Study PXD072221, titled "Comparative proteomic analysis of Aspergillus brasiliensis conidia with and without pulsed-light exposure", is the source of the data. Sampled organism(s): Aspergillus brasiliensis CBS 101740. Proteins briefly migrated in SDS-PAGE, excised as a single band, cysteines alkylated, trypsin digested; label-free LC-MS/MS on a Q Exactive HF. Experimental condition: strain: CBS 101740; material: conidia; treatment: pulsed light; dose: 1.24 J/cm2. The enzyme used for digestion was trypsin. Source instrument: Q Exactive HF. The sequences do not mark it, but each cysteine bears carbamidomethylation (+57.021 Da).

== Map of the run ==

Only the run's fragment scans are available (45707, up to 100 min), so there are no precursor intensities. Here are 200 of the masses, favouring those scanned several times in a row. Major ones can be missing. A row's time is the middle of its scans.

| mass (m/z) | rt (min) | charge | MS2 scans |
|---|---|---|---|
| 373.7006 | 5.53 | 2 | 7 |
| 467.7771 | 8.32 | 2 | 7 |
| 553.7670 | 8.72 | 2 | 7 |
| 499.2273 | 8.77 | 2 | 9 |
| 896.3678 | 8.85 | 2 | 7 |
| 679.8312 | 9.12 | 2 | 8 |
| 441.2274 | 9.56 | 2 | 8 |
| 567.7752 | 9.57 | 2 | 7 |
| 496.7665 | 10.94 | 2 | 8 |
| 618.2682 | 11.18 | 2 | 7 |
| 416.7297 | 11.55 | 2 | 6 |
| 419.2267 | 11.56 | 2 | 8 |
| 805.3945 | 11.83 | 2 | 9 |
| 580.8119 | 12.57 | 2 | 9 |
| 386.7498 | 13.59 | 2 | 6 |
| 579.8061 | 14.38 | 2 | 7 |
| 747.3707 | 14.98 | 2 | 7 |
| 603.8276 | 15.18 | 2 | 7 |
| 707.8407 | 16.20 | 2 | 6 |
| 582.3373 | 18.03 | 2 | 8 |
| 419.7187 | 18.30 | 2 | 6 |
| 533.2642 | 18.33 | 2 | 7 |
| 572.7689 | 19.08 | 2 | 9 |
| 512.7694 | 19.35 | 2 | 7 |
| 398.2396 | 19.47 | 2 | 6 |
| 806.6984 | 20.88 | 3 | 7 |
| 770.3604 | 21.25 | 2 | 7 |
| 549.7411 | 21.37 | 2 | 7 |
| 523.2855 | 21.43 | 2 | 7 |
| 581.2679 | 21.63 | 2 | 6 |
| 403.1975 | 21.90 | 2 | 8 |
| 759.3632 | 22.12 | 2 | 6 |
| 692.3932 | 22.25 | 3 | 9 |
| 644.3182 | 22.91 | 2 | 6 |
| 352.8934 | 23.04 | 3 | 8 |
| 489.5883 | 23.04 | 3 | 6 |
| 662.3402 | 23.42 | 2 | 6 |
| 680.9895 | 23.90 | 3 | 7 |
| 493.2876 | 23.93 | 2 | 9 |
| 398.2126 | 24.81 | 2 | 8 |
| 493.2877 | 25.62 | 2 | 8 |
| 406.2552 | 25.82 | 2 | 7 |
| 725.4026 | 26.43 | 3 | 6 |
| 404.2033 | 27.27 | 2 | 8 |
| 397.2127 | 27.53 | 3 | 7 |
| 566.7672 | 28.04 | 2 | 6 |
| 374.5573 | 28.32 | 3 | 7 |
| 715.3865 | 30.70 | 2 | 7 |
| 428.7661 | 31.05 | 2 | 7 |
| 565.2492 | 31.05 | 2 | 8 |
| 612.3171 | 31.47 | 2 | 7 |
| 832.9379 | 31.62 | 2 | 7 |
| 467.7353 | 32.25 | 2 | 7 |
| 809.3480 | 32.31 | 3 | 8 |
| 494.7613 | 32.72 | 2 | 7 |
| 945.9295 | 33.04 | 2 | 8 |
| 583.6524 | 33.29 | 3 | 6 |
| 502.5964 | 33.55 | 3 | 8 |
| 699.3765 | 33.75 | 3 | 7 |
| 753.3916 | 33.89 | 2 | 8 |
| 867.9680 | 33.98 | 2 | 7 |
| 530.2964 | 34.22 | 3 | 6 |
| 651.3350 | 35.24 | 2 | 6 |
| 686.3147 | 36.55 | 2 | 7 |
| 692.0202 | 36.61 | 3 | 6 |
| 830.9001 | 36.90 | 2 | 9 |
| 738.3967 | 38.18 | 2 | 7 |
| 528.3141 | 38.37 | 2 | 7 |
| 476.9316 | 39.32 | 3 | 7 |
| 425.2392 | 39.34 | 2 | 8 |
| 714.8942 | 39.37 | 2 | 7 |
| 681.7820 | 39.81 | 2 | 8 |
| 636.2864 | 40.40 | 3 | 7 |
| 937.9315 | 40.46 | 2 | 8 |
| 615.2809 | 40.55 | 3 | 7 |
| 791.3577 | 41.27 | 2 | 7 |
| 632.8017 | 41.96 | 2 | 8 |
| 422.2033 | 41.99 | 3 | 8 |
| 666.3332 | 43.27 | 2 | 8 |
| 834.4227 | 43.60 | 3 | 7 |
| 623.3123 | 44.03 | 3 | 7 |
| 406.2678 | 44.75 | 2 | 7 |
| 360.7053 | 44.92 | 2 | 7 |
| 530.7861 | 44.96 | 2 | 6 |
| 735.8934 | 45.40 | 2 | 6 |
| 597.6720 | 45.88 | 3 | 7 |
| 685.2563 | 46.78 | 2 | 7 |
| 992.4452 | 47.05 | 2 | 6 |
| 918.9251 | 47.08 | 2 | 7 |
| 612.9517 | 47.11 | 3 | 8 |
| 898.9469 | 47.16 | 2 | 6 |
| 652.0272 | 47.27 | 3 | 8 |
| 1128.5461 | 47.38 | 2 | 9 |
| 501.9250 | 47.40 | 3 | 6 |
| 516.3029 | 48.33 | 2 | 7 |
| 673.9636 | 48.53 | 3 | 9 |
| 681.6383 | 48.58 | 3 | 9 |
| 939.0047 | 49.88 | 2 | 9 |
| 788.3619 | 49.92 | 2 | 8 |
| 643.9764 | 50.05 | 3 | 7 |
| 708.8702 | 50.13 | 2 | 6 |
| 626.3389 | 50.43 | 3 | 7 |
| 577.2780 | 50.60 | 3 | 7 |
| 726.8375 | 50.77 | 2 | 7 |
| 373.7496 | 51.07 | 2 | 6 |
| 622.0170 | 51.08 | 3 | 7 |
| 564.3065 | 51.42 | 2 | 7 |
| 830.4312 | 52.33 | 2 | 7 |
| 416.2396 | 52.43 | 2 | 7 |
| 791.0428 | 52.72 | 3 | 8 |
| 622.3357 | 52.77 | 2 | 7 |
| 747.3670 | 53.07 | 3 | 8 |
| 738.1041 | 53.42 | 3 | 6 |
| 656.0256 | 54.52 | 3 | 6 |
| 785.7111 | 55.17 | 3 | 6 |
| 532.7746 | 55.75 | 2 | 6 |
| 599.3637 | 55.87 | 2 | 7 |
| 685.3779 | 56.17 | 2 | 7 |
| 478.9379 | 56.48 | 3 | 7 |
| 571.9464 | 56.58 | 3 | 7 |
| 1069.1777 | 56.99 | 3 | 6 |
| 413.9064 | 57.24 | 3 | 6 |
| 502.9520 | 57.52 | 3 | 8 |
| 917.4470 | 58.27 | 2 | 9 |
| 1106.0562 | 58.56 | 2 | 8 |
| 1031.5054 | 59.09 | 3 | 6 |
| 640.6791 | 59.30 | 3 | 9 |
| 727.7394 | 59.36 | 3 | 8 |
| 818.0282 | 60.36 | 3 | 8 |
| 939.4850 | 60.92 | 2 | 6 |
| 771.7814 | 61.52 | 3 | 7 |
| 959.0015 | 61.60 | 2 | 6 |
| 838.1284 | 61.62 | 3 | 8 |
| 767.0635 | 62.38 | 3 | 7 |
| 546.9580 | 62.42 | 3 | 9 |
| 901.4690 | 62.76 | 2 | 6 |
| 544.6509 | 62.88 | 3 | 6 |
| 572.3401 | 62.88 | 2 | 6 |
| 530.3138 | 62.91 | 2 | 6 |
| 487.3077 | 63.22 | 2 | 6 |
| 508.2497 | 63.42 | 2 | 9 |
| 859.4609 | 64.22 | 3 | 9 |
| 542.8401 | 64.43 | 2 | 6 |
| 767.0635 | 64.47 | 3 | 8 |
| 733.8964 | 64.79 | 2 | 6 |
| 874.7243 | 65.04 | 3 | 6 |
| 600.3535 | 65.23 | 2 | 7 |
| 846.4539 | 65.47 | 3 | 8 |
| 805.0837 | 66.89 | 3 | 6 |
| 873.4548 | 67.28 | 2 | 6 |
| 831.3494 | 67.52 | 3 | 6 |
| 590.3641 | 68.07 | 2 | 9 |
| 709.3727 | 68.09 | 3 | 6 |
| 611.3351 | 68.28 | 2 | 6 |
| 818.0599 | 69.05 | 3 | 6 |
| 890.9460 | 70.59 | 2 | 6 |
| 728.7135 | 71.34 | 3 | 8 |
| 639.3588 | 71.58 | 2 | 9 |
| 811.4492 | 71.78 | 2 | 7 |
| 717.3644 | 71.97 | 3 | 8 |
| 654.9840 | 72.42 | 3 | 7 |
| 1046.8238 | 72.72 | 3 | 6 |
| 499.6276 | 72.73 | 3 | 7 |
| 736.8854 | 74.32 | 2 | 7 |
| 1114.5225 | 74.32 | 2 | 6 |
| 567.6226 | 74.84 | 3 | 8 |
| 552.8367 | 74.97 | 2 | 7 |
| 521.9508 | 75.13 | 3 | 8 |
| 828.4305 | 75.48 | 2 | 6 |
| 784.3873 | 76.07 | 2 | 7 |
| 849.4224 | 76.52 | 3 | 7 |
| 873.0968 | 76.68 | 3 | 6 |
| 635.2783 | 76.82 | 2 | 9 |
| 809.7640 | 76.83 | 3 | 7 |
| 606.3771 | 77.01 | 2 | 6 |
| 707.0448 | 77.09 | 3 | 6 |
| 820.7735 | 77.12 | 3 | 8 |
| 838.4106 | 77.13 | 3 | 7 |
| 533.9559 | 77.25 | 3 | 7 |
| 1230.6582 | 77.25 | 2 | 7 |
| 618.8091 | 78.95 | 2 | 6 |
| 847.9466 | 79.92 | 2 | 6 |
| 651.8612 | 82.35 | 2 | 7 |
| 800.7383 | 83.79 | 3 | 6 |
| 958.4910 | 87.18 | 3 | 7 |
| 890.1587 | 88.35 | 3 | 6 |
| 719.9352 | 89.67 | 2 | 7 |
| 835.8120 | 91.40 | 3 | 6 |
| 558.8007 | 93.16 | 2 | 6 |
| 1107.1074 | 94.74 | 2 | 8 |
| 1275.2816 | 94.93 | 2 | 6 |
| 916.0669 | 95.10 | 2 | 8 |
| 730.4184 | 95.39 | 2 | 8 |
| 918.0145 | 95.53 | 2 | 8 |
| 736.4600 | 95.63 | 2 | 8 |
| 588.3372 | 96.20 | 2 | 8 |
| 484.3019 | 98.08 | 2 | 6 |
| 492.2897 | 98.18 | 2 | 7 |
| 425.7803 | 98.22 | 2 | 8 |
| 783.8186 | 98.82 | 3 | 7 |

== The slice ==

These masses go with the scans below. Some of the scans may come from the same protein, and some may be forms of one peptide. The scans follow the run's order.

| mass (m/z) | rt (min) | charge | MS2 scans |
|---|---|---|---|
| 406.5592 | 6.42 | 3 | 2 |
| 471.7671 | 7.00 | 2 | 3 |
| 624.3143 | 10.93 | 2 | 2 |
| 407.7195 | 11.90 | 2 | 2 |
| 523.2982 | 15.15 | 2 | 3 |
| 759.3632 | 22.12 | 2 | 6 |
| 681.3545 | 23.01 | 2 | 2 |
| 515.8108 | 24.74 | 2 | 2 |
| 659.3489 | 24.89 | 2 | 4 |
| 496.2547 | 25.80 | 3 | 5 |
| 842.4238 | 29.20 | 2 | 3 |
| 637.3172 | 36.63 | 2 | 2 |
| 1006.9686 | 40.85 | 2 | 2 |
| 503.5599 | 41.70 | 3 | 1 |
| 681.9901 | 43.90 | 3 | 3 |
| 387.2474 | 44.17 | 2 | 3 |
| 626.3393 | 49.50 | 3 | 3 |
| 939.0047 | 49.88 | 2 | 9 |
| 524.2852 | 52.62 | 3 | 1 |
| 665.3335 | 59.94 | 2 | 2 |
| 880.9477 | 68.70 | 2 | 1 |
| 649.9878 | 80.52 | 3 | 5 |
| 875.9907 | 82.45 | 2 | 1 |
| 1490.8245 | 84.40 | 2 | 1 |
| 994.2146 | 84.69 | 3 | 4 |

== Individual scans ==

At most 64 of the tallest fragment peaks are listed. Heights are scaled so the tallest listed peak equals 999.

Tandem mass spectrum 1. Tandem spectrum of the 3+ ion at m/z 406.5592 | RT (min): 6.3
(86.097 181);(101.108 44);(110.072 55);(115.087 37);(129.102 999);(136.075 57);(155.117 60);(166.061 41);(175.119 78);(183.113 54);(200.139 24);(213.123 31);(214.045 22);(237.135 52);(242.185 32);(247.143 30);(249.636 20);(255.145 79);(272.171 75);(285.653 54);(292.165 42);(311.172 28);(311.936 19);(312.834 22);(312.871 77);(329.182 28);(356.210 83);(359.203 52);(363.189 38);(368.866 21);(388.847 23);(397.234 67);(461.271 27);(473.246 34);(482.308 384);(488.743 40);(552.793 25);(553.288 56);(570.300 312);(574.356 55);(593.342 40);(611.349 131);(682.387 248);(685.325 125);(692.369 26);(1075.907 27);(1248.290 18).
Ion assignments: 175.119 y1 +R, 272.171 y2 +P, 359.203 y3 +S, 473.246 y4 +N, 570.300 y5 +P, 285.653 y5 2+, 685.325 y6 +D, 488.743 y8 2+ +YK, 552.793 y9 2+ +K, 368.866 y9 3+, 242.185 b2 +LK, 255.145 y2-NH3, 86.097 Imm-L/I, 101.108 Imm-K, 136.075 Imm-Y
Suggested sequence: LKYKDPNSPR, 99%
From: Sphingolipid long chain base-responsive protein PIL1 (ASPBRDRAFT_673367, A0A1L9UMG1)

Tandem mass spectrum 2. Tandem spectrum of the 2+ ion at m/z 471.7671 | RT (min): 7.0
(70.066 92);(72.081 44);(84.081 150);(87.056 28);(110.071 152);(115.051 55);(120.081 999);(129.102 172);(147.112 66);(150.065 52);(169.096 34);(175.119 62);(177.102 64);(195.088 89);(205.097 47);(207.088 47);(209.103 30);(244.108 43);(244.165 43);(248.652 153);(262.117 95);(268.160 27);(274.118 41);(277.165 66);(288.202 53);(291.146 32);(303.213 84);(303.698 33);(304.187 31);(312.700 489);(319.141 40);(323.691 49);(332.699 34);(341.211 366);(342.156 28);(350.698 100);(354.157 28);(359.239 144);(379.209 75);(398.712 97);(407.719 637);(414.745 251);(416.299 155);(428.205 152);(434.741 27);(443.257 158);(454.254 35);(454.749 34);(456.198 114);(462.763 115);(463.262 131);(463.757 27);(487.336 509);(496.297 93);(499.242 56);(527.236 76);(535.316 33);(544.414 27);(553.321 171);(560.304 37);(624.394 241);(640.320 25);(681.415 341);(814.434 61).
Ion assignments: 147.112 y1 +K, 303.213 y2 +R, 416.299 y3 +L, 487.336 y4 +A, 624.394 y5 +H, 312.700 y5 2+, 681.415 y6 +G, 341.211 y6 2+, 414.745 y7 2+ +F, 443.257 y8 2+ +G, 115.051 b2 +GG, 262.117 b3 +F, 319.141 b4 +G, 456.198 b5 +H, 527.236 b6 +A, 640.320 b7 +L, 398.712 b8 2+ +R, 129.102 y1-H2O, 304.187 y5-NH3 2+, 332.699 y6-NH3 2+, 434.741 y8-NH3 2+, 244.108 b3-H2O, 87.056 a2, 291.146 a4, 428.205 a5, 499.242 a6, 462.763 prec-H2O 2+, 177.102 internal-GF-CO, 195.088 internal-GH, 205.097 internal-GF, 209.103 internal-HA, 342.156 internal-FGH, 379.209 internal-GHAL, 84.081 Imm-K-NH3, 110.071 Imm-H, 120.081 Imm-F, 463.262 prec-H2O 2+ isotope
Suggested sequence: GGFGHALRK, 99%
From: Sphingolipid long chain base-responsive protein PIL1 (ASPBRDRAFT_673367, A0A1L9UMG1)

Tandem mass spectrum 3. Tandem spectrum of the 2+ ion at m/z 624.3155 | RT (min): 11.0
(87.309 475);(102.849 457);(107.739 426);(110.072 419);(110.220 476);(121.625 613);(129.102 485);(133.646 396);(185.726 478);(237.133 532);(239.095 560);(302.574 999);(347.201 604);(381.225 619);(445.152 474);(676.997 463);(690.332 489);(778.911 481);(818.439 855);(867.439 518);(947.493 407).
Ion assignments: 347.201 y3 +ATR, 690.332 y6 +EVD, 818.439 y7 +K, 947.493 y8 +E
Suggested sequence: NSVEKEVDATR, 90%
From: PH domain-containing protein (ASPBRDRAFT_53404, A0A1L9UNP8)

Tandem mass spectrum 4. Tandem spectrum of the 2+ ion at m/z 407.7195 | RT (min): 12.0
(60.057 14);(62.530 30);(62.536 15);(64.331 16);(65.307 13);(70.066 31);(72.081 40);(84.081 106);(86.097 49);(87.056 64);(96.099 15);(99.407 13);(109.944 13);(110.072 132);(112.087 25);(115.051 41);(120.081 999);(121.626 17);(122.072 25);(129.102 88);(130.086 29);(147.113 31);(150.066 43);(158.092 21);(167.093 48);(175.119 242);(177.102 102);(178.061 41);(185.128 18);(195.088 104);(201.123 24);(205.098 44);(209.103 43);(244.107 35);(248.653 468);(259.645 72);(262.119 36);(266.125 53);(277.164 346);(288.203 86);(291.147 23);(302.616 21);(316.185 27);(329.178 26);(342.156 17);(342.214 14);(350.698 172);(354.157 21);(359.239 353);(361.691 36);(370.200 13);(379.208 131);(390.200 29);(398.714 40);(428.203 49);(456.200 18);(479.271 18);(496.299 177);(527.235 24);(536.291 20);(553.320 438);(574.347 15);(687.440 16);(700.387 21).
Compared with scan 2, this peptide measures about 128.10 Da lighter. Recurring here: that scan's b2, b3, b5 and b6. Shifted by that mass, divided by the ion's charge: scan 2's y2 to 175.119 (y1 here), y3 to 288.203 (y2 here), y4 to 359.239 (y3 here), y5 to 496.299 (y4 here), y5 2+ to 248.653 (y4 2+ here).
Ion assignments: 175.119 y1 +R, 288.203 y2 +L, 359.239 y3 +A, 496.299 y4 +H, 248.653 y4 2+, 553.320 y5 +G, 277.164 y5 2+, 700.387 y6 +F, 350.698 y6 2+, 379.208 y7 2+ +G, 115.051 b2 +GG, 262.119 b3 +F, 456.200 b5 +GH, 527.235 b6 +A, 158.092 y1-NH3, 342.214 y3-NH3, 479.271 y4-NH3, 536.291 y5-NH3, 244.107 b3-H2O, 87.056 a2, 428.203 a5, 398.714 prec-H2O 2+, 167.093 internal-GH-CO, 177.102 internal-GF-CO, 185.128 internal-AL, 195.088 internal-GH, 205.098 internal-GF, 209.103 internal-HA, 266.125 internal-GHA, 342.156 internal-FGH, 86.097 Imm-L/I, 110.072 Imm-H, 112.087 Imm-R-NH3, 120.081 Imm-F
Suggested sequence: GGFGHALR, 99%
From: Sphingolipid long chain base-responsive protein PIL1 (ASPBRDRAFT_673367, A0A1L9UMG1)

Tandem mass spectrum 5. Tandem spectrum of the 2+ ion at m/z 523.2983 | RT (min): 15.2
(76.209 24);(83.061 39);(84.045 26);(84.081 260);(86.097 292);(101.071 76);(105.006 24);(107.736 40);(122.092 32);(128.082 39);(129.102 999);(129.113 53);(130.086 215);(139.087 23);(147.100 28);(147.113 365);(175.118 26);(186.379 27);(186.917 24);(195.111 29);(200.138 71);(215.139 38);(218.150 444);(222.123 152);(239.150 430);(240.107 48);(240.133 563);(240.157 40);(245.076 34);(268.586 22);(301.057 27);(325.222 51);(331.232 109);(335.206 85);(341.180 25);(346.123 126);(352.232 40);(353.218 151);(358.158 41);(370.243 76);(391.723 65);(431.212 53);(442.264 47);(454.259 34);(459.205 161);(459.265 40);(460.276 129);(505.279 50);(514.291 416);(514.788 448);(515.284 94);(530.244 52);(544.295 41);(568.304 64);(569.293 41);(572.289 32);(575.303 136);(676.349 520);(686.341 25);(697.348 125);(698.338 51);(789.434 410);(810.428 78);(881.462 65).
Ion assignments: 147.113 y1 +K, 218.150 y2 +A, 331.232 y3 +I, 460.276 y4 +E, 575.303 y5 +D, 676.349 y6 +T, 789.434 y7 +I, 459.265 y8 2+ +K, 370.243 b3 +QKI, 129.102 y1-H2O, 130.086 y1-NH3, 200.138 y2-H2O, 442.264 y4-H2O, 239.150 b2-H2O, 240.133 b2-NH3, 352.232 b3-H2O, 353.218 b3-NH3, 454.259 b4-NH3, 568.304 b5-H2O, 569.293 b5-NH3, 697.348 b6-H2O, 698.338 b6-NH3, 810.428 b7-H2O, 881.462 b8-H2O, 101.071 a1, 514.291 prec-H2O 2+, 514.788 prec-NH3 2+, 215.139 internal-IT, 245.076 internal-DE, 346.123 internal-TDE, 358.158 internal-DEI, 459.205 internal-ITDE, 84.045 Imm-E-H2O, 84.081 Imm-K-NH3, 86.097 Imm-L/I
Suggested sequence: QKITDEIAK, 99%
From: Sphingolipid long chain base-responsive protein PIL1 (ASPBRDRAFT_673367, A0A1L9UMG1)

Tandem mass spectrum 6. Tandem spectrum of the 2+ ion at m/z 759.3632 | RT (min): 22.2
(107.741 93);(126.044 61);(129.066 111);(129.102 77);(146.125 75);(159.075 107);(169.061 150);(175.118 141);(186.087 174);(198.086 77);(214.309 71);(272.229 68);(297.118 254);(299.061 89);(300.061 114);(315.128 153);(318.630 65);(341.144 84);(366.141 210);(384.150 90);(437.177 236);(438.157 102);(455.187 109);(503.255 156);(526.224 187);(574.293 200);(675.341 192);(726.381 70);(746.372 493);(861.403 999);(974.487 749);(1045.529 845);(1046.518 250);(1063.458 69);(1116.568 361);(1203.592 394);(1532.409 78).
Ion assignments: 175.118 y1 +R, 503.255 y4 +AQE, 574.293 y5 +A, 675.341 y6 +T, 746.372 y7 +A, 861.403 y8 +D, 974.487 y9 +I, 1045.529 y10 +A, 1116.568 y11 +A, 1203.592 y12 +S, 315.128 b3 +EGQ, 169.061 b2-H2O, 297.118 b3-H2O, 384.150 b4-H2O, 455.187 b5-H2O, 526.224 b6-H2O, 159.075 a2, 186.087 internal-GQ
Suggested sequence: EGQSAAIDATAAQER, 99%
From: Nephrocystin 3-like N-terminal domain-containing protein (ASPBRDRAFT_162737, A0A1L9U5M6)

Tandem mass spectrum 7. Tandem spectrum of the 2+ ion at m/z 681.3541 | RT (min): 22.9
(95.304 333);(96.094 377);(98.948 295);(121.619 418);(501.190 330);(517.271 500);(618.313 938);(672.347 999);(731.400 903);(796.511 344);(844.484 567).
Ion assignments: 517.271 y6, 618.313 y7 +T, 731.400 y8 +L, 844.484 y9 +L, 501.190 b6-NH3, 672.347 prec-H2O 2+
Suggested sequence: QSSGSALLTGNAGAK, 90%
From: Nephrocystin 3-like N-terminal domain-containing protein (ASPBRDRAFT_162737, A0A1L9U5M6)

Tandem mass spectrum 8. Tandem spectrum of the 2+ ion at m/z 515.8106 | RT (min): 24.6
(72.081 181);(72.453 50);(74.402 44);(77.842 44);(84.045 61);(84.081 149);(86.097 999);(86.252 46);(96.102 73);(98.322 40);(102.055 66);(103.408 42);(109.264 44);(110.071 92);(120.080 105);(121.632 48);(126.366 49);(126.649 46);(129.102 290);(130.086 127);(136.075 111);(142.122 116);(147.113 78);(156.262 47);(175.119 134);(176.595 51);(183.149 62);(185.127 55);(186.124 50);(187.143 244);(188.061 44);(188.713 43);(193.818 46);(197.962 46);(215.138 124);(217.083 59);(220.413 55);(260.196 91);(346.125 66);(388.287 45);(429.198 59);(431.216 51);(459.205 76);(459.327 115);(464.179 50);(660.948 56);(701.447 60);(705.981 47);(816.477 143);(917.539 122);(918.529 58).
Ion assignments: 147.113 y1 +K, 260.196 y2 +L, 388.287 y3 +K, 459.327 y4 +A, 701.447 y6 +EI, 816.477 y7 +D, 917.539 y8 +T, 215.138 b2 +IT, 459.205 b4 +DE, 129.102 y1-H2O, 130.086 y1-NH3, 187.143 a2, 185.127 internal-IA, 217.083 internal-TD, 346.125 internal-TDE, 429.198 internal-DEIA, 84.045 Imm-E-H2O, 84.081 Imm-K-NH3, 86.097 Imm-L/I, 102.055 Imm-E
Suggested sequence: ITDEIAKLK, 99%
From: Sphingolipid long chain base-responsive protein PIL1 (ASPBRDRAFT_673367, A0A1L9UMG1)

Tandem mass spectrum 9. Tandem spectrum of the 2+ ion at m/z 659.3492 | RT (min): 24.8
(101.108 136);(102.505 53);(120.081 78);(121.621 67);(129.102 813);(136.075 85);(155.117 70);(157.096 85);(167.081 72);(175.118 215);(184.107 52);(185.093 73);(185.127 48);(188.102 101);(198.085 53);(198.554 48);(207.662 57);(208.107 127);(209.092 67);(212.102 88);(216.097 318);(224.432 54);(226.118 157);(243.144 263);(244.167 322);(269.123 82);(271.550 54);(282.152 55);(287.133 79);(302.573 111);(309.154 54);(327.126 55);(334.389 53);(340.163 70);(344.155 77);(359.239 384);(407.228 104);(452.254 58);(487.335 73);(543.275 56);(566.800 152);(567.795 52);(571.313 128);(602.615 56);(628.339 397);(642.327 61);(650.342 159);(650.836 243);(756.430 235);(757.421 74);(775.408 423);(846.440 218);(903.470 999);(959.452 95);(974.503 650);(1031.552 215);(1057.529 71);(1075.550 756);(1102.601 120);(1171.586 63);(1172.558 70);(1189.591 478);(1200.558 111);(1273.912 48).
Ion assignments: 175.118 y1 +R, 359.239 y3 +LA, 571.313 y5 +PD, 628.339 y6 +G, 775.408 y7 +F, 846.440 y8 +A, 903.470 y9 +G, 974.503 y10 +A, 1075.550 y11 +T, 1189.591 y12 +N, 243.144 b2 +KN, 959.452 b10, 1057.529 y11-H2O, 1171.586 y12-H2O, 1172.558 y12-NH3, 226.118 b2-NH3, 101.108 a1, 650.342 prec-H2O 2+, 650.836 prec-NH3 2+, 185.127 internal-LA, 188.102 internal-NT-CO, 198.085 internal-NT-H2O, 216.097 internal-NT, 269.123 internal-NTA-H2O, 287.133 internal-NTA, 344.155 internal-NTAG, 120.081 Imm-F
Suggested sequence: KNTAGAFGPDLAR, 99%
From: Sphingolipid long chain base-responsive protein PIL1 (ASPBRDRAFT_673367, A0A1L9UMG1)

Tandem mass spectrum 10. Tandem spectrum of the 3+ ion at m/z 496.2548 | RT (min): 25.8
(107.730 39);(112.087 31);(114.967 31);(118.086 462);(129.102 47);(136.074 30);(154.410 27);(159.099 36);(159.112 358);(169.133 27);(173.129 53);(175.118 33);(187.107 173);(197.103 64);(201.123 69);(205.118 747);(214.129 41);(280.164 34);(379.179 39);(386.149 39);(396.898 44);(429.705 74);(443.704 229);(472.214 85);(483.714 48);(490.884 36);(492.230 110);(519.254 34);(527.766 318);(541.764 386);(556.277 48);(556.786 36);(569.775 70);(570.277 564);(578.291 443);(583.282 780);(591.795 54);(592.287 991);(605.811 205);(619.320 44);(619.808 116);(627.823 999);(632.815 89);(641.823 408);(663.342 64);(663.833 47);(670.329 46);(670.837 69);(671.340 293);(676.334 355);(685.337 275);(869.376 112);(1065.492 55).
Ion assignments: 118.086 y1 +V, 205.118 y2 +S, 214.129 b2 +GR, 472.214 b4 +EE, 379.179 b6 2+ +ER, 443.704 b7 2+ +E, 492.230 b8 2+ +P, 541.764 b9 2+ +V, 592.287 b10 2+ +T, 641.823 b11 2+ +V, 685.337 b12 2+ +S, 187.107 y2-H2O, 197.103 b2-NH3, 869.376 b7-NH3, 483.714 b8-NH3 2+, 1065.492 b9-NH3, 583.282 b10-H2O 2+, 632.815 b11-H2O 2+, 676.334 b12-H2O 2+, 173.129 internal-VT-CO, 201.123 internal-VT, 112.087 Imm-R-NH3
Suggested sequence: GREEEREPVTVSV, 99%
From: Sphingolipid long chain base-responsive protein PIL1 (ASPBRDRAFT_673367, A0A1L9UMG1)

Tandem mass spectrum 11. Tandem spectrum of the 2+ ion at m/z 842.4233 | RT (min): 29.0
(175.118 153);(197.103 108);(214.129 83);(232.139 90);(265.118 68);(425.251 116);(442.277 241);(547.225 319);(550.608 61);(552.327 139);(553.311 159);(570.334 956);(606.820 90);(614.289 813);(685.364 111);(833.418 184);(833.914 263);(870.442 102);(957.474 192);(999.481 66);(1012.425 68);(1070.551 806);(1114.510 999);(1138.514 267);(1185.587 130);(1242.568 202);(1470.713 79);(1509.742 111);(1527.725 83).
Ion assignments: 175.118 y1 +R, 232.139 y2 +G, 442.277 y4 +PL, 570.334 y5 +Q, 685.364 y6 +D, 870.442 y8 +GQ, 957.474 y9 +S, 1070.551 y10 +L, 1185.587 y11 +D, 1470.713 y14 +EGV, 214.129 b2 +GR, 614.289 b6, 999.481 b10, 1114.510 b11 +D, 1242.568 b12 +Q, 1509.742 b15 +PLG, 425.251 y4-NH3, 553.311 y5-NH3, 197.103 b2-NH3, 833.418 prec-H2O 2+, 833.914 prec-NH3 2+
Suggested sequence: GREGVDLSGQDQPLGR, 99%
From: Sphingolipid long chain base-responsive protein PIL1 (ASPBRDRAFT_673367, A0A1L9UMG1)

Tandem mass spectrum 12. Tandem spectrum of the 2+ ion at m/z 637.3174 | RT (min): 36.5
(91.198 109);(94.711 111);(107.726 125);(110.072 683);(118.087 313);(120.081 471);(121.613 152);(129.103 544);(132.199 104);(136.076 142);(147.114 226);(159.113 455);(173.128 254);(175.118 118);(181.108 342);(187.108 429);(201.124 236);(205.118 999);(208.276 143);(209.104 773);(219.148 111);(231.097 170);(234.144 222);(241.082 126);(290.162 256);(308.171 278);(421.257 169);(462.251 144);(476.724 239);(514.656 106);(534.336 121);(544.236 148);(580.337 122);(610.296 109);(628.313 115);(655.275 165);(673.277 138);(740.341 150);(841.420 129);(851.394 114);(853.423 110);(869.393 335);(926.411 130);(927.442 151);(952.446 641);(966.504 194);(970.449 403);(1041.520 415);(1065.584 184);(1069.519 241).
Ion assignments: 118.087 y1 +V, 205.118 y2 +S, 544.236 b4, 673.277 b5 +E, 869.393 b7 +PV, 970.449 b8 +T, 1069.519 b9 +V, 187.108 y2-H2O, 241.082 b2-H2O, 655.275 b5-H2O, 851.394 b7-H2O, 952.446 b8-H2O, 476.724 b8-H2O 2+, 231.097 a2, 1041.520 a9, 628.313 prec-H2O 2+
Suggested sequence: EEEREPVTVSV, 99%
From: Sphingolipid long chain base-responsive protein PIL1 (ASPBRDRAFT_673367, A0A1L9UMG1)
Likely co-fragmented peptide: HAVIIYDDLSK (2+), giving 147.114 y1, 209.104 b2, 234.144 y2, 308.171 b3, 421.257 b4, 534.336 b5, 740.341 y6, 1065.584 y9

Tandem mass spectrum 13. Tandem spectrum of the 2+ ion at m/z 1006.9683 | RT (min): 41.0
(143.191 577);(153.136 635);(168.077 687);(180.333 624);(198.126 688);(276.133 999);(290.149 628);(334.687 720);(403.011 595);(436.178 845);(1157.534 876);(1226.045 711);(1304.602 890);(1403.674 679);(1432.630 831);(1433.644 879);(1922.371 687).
Ion assignments: 436.178 y3 +CEK, 1157.534 y9, 1304.602 y10 +F, 290.149 b3 +AAF
Suggested sequence: AAFQYQFDALREHCEK, 90%
From: Sphingolipid long chain base-responsive protein PIL1 (ASPBRDRAFT_673367, A0A1L9UMG1)

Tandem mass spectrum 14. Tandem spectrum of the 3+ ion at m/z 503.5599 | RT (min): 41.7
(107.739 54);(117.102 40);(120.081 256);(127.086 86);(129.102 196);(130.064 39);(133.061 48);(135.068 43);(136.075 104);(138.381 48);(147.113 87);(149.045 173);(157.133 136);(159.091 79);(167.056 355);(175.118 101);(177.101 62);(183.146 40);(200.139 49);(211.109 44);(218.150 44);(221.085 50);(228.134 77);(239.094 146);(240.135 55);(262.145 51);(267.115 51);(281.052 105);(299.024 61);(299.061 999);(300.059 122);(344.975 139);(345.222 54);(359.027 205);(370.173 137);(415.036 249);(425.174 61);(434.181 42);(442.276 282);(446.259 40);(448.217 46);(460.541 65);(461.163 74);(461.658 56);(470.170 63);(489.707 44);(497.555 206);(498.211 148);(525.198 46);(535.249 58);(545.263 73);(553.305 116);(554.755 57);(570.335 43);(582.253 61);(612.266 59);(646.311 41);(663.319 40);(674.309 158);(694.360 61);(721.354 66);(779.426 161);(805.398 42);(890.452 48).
Against scan 11, this peptide measures about 175.17 Da lighter. Recurring here: that scan's y1, y4 and y5.
Ion assignments: 175.118 y1 +R, 345.222 y3 +LG, 442.276 y4 +P, 570.335 y5 +Q, 498.211 y9 2+, 554.755 y10 2+ +L, 612.266 y11 2+ +D, 460.541 y13 3+ +GV, 553.305 y5-NH3, 497.555 prec-H2O 3+
Suggested sequence: EGVDLSGQDQPLGR, carrying a calcium ion in place of two protons (+37.947 Da) at an undetermined site, 90%
From: Sphingolipid long chain base-responsive protein PIL1 (ASPBRDRAFT_673367, A0A1L9UMG1)

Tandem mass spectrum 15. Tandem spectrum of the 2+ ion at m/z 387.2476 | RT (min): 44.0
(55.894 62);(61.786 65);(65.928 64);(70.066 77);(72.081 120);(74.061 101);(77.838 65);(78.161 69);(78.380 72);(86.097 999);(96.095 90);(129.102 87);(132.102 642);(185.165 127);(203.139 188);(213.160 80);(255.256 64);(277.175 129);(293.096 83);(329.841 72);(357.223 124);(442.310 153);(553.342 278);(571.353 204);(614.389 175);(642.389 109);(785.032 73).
Ion assignments: 132.102 y1 +L, 203.139 y2 +A, 357.223 b3 +RLS, 571.353 b5 +IT, 642.389 b6 +A, 553.342 b5-H2O, 277.175 b5-H2O 2+, 74.061 Imm-T, 86.097 Imm-L/I
Suggested sequence: RLSITAL, 90%
From: Nephrocystin 3-like N-terminal domain-containing protein (ASPBRDRAFT_162737, A0A1L9U5M6)

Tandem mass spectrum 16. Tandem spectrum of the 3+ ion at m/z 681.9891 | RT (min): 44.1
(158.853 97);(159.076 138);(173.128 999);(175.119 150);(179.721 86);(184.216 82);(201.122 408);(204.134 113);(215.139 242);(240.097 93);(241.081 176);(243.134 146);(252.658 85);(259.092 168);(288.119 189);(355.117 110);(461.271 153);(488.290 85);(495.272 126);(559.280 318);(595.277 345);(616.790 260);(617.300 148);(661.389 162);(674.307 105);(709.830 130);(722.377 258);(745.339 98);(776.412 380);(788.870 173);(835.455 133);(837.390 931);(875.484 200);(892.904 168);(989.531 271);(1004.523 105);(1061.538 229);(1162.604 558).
Ion assignments: 175.119 y1 +R, 559.280 y9 2+, 616.790 y10 2+ +D, 674.307 y11 2+ +D, 709.830 y12 2+ +A, 745.339 y13 2+ +A, 788.870 y14 2+ +S, 837.390 y15 2+ +P, 243.134 b2 +LE, 892.904 y16-NH3 2+, 215.139 a2
Suggested sequence: LEQPSAADDSVGMWERPR, 99%
From: Nephrocystin 3-like N-terminal domain-containing protein (ASPBRDRAFT_162737, A0A1L9U5M6)

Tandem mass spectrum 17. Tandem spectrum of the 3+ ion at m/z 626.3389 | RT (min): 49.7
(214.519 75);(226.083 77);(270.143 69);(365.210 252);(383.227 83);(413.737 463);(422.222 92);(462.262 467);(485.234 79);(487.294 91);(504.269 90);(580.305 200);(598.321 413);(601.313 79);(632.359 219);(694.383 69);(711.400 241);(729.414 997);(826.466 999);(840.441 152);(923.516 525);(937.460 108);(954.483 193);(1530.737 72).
Ion assignments: 422.222 y4, 632.359 y6 +PL, 729.414 y7 +P, 365.210 y7 2+, 826.466 y8 +P, 413.737 y8 2+, 923.516 y9 +P, 462.262 y9 2+, 383.227 b4, 598.321 b6 +SQ, 711.400 b7 +I, 840.441 b8 +E, 954.483 b9 +N, 580.305 b6-H2O, 694.383 b7-NH3, 937.460 b9-NH3, 270.143 internal-PTA, 485.234 internal-QIEN
Suggested sequence: LPTASQIENPPPPLSSTK, 99%
From: Sphingolipid long chain base-responsive protein PIL1 (ASPBRDRAFT_673367, A0A1L9UMG1)

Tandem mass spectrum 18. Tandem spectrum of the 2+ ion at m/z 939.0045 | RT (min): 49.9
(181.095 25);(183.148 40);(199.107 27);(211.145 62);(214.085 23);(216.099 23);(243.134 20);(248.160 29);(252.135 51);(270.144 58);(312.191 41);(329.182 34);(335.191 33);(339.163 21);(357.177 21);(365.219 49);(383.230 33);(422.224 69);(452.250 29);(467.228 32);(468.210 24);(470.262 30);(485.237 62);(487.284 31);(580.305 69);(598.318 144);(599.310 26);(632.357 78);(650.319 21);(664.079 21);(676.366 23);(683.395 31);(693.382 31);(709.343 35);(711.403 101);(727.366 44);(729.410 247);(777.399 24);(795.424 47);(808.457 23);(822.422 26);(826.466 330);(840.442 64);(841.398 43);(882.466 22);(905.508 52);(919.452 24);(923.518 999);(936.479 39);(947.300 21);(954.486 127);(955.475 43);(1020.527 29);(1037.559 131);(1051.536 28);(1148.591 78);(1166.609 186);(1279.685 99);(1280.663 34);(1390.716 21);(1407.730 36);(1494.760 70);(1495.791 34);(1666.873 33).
The same neutral mass as scan 17, at another charge and at about the same time. Shared peaks include scan 17's b7, b8, b9, y4, y6, y7, y8 and y9.
Ion assignments: 248.160 y2 +TK, 335.191 y3 +S, 422.224 y4 +S, 632.357 y6 +PL, 729.410 y7 +P, 826.466 y8 +P, 923.518 y9 +P, 1037.559 y10 +N, 1166.609 y11 +E, 1279.685 y12 +I, 1407.730 y13 +Q, 1494.760 y14 +S, 1666.873 y16 +TA, 882.466 y17 2+ +P, 211.145 b2 +LP, 312.191 b3 +T, 383.230 b4 +A, 470.262 b5 +S, 598.318 b6 +Q, 711.403 b7 +I, 840.442 b8 +E, 954.486 b9 +N, 1051.536 b10 +P, 1148.591 b11 +P, 808.457 y8-H2O, 905.508 y9-H2O, 1020.527 y10-NH3, 1390.716 y13-NH3, 365.219 b4-H2O, 452.250 b5-H2O, 580.305 b6-H2O, 693.382 b7-H2O, 822.422 b8-H2O, 936.479 b9-H2O, 183.148 a2, 181.095 internal-PT-H2O, 199.107 internal-PT, 216.099 internal-SQ, 243.134 internal-IE, 252.135 internal-PTA-H2O, 270.144 internal-PTA, 329.182 internal-SQI, 339.163 internal-IEN-H2O, 357.177 internal-IEN, 485.237 internal-QIEN
Suggested sequence: LPTASQIENPPPPLSSTK, 99%
From: Sphingolipid long chain base-responsive protein PIL1 (ASPBRDRAFT_673367, A0A1L9UMG1)

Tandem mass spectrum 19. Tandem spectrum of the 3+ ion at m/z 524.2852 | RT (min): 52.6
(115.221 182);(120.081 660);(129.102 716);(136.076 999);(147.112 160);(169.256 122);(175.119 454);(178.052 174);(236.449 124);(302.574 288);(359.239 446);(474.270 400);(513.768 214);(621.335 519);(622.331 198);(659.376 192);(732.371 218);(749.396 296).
Ion assignments: 175.119 y1 +R, 359.239 y3 +AL, 474.270 y4 +D, 621.335 y5 +F, 749.396 y6 +Q, 659.376 b6, 732.371 y6-NH3, 120.081 Imm-F, 136.076 Imm-Y
Suggested sequence: LKAAFQYQFDALR, 98%
From: Sphingolipid long chain base-responsive protein PIL1 (ASPBRDRAFT_673367, A0A1L9UMG1)

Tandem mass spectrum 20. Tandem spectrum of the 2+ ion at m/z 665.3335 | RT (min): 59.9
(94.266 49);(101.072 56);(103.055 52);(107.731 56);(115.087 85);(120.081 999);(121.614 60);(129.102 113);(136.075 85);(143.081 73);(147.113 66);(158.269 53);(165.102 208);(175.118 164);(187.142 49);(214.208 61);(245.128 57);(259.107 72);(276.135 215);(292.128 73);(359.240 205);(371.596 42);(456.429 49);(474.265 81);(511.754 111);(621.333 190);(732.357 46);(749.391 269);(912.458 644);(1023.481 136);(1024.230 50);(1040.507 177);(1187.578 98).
Compared with scan 19, this peptide measures about 241.18 Da lighter. Shared peaks include scan 19's y1, y3, y4, y5 and y6.
Ion assignments: 175.118 y1 +R, 359.240 y3 +AL, 474.265 y4 +D, 621.333 y5 +F, 749.391 y6 +Q, 912.458 y7 +Y, 1040.507 y8 +Q, 1187.578 y9 +F, 143.081 b2 +AA, 1023.481 y8-NH3, 511.754 y8-H2O 2+, 115.087 a2, 276.135 internal-FQ, 292.128 internal-QY, 101.072 Imm-Q, 120.081 Imm-F, 136.075 Imm-Y
Suggested sequence: AAFQYQFDALR, 99%
From: Sphingolipid long chain base-responsive protein PIL1 (ASPBRDRAFT_673367, A0A1L9UMG1)

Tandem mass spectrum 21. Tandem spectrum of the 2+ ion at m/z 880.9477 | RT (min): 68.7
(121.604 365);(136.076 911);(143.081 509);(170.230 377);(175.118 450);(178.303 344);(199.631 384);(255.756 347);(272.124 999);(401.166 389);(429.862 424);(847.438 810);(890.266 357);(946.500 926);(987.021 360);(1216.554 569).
Ion assignments: 175.118 y1 +R, 847.438 y7, 946.500 y8 +V, 143.081 b2 +AA, 272.124 b3 +E
Suggested sequence: AAEVESEVVNQLM[Oxidation]GLR, 90%
From: PH domain-containing protein (ASPBRDRAFT_53404, A0A1L9UNP8)

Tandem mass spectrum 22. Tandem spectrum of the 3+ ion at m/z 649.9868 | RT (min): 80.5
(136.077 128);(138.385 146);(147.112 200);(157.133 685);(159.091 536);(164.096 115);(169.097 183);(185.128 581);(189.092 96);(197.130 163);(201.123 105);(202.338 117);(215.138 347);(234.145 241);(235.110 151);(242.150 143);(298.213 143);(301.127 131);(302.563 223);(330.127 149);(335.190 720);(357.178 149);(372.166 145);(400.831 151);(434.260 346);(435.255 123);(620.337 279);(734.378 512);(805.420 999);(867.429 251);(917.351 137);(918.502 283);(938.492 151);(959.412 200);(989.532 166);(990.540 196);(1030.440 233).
Ion assignments: 147.112 y1 +K, 234.145 y2 +S, 335.190 y3 +T, 434.260 y4 +V, 620.337 y5 +W, 734.378 y6 +N, 805.420 y7 +A, 918.502 y8 +L, 989.532 y9 +A, 185.128 b2 +AI, 298.213 b3 +I, 959.412 b8, 1030.440 b9 +A, 157.133 a2, 201.123 internal-VT, 242.150 internal-IQ, 301.127 internal-NW, 330.127 internal-EEA, 357.178 internal-IQD, 372.166 internal-ANW, 159.091 Imm-W, 990.540 y9 isotope
Suggested sequence: AIIQDCEEALANWVTSK, 99%
From: Sphingolipid long chain base-responsive protein PIL1 (ASPBRDRAFT_673367, A0A1L9UMG1)

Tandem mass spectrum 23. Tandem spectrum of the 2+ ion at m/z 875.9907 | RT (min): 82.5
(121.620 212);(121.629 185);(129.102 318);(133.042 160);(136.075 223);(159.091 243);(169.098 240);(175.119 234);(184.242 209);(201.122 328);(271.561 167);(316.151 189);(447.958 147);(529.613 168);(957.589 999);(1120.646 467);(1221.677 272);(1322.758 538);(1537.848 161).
Ion assignments: 175.119 y1 +R, 957.589 y8, 1120.646 y9 +Y, 1221.677 y10 +T, 1322.758 y11 +T, 316.151 b3 +VSE, 169.098 b2-H2O, 136.075 Imm-Y
Suggested sequence: VSEITTYPLFLQALR, 90%
From: chitinase (ASPBRDRAFT_51278, A0A1L9UV98)

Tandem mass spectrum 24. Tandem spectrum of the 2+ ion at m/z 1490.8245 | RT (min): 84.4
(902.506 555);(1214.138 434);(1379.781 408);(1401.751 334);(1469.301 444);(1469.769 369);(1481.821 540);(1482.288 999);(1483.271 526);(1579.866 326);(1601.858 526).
Ion assignments: 902.506 y8, 1401.751 y13, 1601.858 y15 +AE, 1214.138 y22 2+, 1379.781 b12, 1579.866 b14 +AE, 1481.821 prec-H2O 2+, 1482.288 prec-NH3 2+
Suggested sequence: IVVLEQELVRAEAESLVAEAQLSNITR, 60%; alternatively none of these, 40%
From: Sphingolipid long chain base-responsive protein PIL1 (ASPBRDRAFT_673367, A0A1L9UMG1), if the peptide is right

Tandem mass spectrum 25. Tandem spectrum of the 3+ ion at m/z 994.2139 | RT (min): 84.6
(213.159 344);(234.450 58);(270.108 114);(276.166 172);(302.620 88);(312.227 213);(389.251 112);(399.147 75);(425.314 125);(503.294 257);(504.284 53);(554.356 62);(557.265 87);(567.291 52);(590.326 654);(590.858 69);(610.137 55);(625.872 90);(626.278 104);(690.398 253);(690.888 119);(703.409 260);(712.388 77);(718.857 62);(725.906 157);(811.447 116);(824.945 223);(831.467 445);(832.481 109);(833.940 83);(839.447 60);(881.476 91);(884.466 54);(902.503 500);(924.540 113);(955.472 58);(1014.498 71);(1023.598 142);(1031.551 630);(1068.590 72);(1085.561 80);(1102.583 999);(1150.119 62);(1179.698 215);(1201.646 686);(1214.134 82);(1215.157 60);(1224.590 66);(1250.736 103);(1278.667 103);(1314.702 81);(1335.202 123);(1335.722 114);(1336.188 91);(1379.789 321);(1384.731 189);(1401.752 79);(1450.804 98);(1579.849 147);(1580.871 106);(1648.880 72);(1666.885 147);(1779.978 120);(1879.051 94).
Ion assignments: 276.166 y2 +TR, 389.251 y3 +I, 503.294 y4 +N, 590.326 y5 +S, 703.409 y6 +L, 831.467 y7 +Q, 902.503 y8 +A, 1031.551 y9 +E, 1102.583 y10 +A, 1201.646 y11 +V, 1401.752 y13 +SL, 1150.119 y21 2+, 1214.134 y22 2+ +Q, 1278.667 y23 2+ +E, 1335.202 y24 2+ +L, 1384.731 y25 2+ +V, 213.159 b2 +IV, 312.227 b3 +V, 425.314 b4 +L, 554.356 b5 +E, 811.447 b7 +QE, 924.540 b8 +L, 1023.598 b9 +V, 1179.698 b10 +R, 1250.736 b11 +A, 625.872 b11 2+, 1379.789 b12 +E, 690.398 b12 2+, 1450.804 b13 +A, 725.906 b13 2+, 1579.849 b14 +E, 1666.885 b15 +S, 833.940 b15 2+, 1779.978 b16 +L, 1879.051 b17 +V, 1085.561 y10-NH3, 1648.880 b15-H2O, 824.945 b15-H2O 2+, 881.476 b16-H2O 2+
Suggested sequence: IVVLEQELVRAEAESLVAEAQLSNITR, 99%
From: Sphingolipid long chain base-responsive protein PIL1 (ASPBRDRAFT_673367, A0A1L9UMG1)

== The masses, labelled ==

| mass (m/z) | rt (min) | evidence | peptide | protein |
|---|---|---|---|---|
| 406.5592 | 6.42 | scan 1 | LKYKDPNSPR | Sphingolipid long chain base-responsive protein PIL1 (A0A1L9UMG1) |
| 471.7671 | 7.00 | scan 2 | GGFGHALRK | Sphingolipid long chain base-responsive protein PIL1 (A0A1L9UMG1) |
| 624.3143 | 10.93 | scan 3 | NSVEKEVDATR | PH domain-containing protein (A0A1L9UNP8) |
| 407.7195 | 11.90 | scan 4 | GGFGHALR | Sphingolipid long chain base-responsive protein PIL1 (A0A1L9UMG1) |
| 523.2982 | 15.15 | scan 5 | QKITDEIAK | Sphingolipid long chain base-responsive protein PIL1 (A0A1L9UMG1) |
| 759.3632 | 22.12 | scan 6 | EGQSAAIDATAAQER | Nephrocystin 3-like N-terminal domain-containing protein (A0A1L9U5M6) |
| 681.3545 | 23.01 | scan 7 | QSSGSALLTGNAGAK | Nephrocystin 3-like N-terminal domain-containing protein (A0A1L9U5M6) |
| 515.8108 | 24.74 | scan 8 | ITDEIAKLK | Sphingolipid long chain base-responsive protein PIL1 (A0A1L9UMG1) |
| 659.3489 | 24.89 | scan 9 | KNTAGAFGPDLAR | Sphingolipid long chain base-responsive protein PIL1 (A0A1L9UMG1) |
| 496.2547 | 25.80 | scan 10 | GREEEREPVTVSV | Sphingolipid long chain base-responsive protein PIL1 (A0A1L9UMG1) |
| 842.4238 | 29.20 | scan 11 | GREGVDLSGQDQPLGR | Sphingolipid long chain base-responsive protein PIL1 (A0A1L9UMG1) |
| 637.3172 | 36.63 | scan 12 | EEEREPVTVSV | Sphingolipid long chain base-responsive protein PIL1 (A0A1L9UMG1) |
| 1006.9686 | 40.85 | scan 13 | AAFQYQFDALREHCEK | Sphingolipid long chain base-responsive protein PIL1 (A0A1L9UMG1) |
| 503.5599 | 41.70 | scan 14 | EGVDLSGQDQPLGR with a calcium ion in place of two protons (+37.947 Da) (unlocalised) | Sphingolipid long chain base-responsive protein PIL1 (A0A1L9UMG1) |
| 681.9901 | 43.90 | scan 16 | LEQPSAADDSVGMWERPR | Nephrocystin 3-like N-terminal domain-containing protein (A0A1L9U5M6) |
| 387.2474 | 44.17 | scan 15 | RLSITAL | Nephrocystin 3-like N-terminal domain-containing protein (A0A1L9U5M6) |
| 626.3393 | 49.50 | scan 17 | LPTASQIENPPPPLSSTK | Sphingolipid long chain base-responsive protein PIL1 (A0A1L9UMG1) |
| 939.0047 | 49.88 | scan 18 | LPTASQIENPPPPLSSTK | Sphingolipid long chain base-responsive protein PIL1 (A0A1L9UMG1) |
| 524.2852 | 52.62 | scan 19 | LKAAFQYQFDALR | Sphingolipid long chain base-responsive protein PIL1 (A0A1L9UMG1) |
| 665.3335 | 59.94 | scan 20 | AAFQYQFDALR | Sphingolipid long chain base-responsive protein PIL1 (A0A1L9UMG1) |
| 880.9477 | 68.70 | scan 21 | AAEVESEVVNQLM[Oxidation]GLR | PH domain-containing protein (A0A1L9UNP8) |
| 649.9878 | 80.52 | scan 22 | AIIQDCEEALANWVTSK | Sphingolipid long chain base-responsive protein PIL1 (A0A1L9UMG1) |
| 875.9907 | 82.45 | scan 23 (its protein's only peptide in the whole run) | VSEITTYPLFLQALR | chitinase (A0A1L9UV98) (rests on one peptide) |
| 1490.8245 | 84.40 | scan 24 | IVVLEQELVRAEAESLVAEAQLSNITR (uncertain) | Sphingolipid long chain base-responsive protein PIL1 (A0A1L9UMG1), if the peptide is right |
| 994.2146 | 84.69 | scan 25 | IVVLEQELVRAEAESLVAEAQLSNITR | Sphingolipid long chain base-responsive protein PIL1 (A0A1L9UMG1) |

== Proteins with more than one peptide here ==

- Scans 1, 2, 4, 5, 8, 9, 10, 11, 12, 13, 14, 17, 18, 19, 20, 22 and 25: 16 peptides of Sphingolipid long chain base-responsive protein PIL1 (ASPBRDRAFT_673367, A0A1L9UMG1). These scans cover residues 12-29, 37-57, 148-193, 196-213, 250-266, 290-305 and 337-349 of its 349 residues. Scan 24 may belong here too.
- Scans 3 and 21: 2 peptides of PH domain-containing protein (ASPBRDRAFT_53404, A0A1L9UNP8). These scans cover residues 244-259 and 278-288 of its 834 residues.
- Scans 6, 7, 15 and 16: 4 peptides of Nephrocystin 3-like N-terminal domain-containing protein (ASPBRDRAFT_162737, A0A1L9U5M6). These scans cover residues 1916-1930, 1945-1962 and 1980-2001 of its 2001 residues.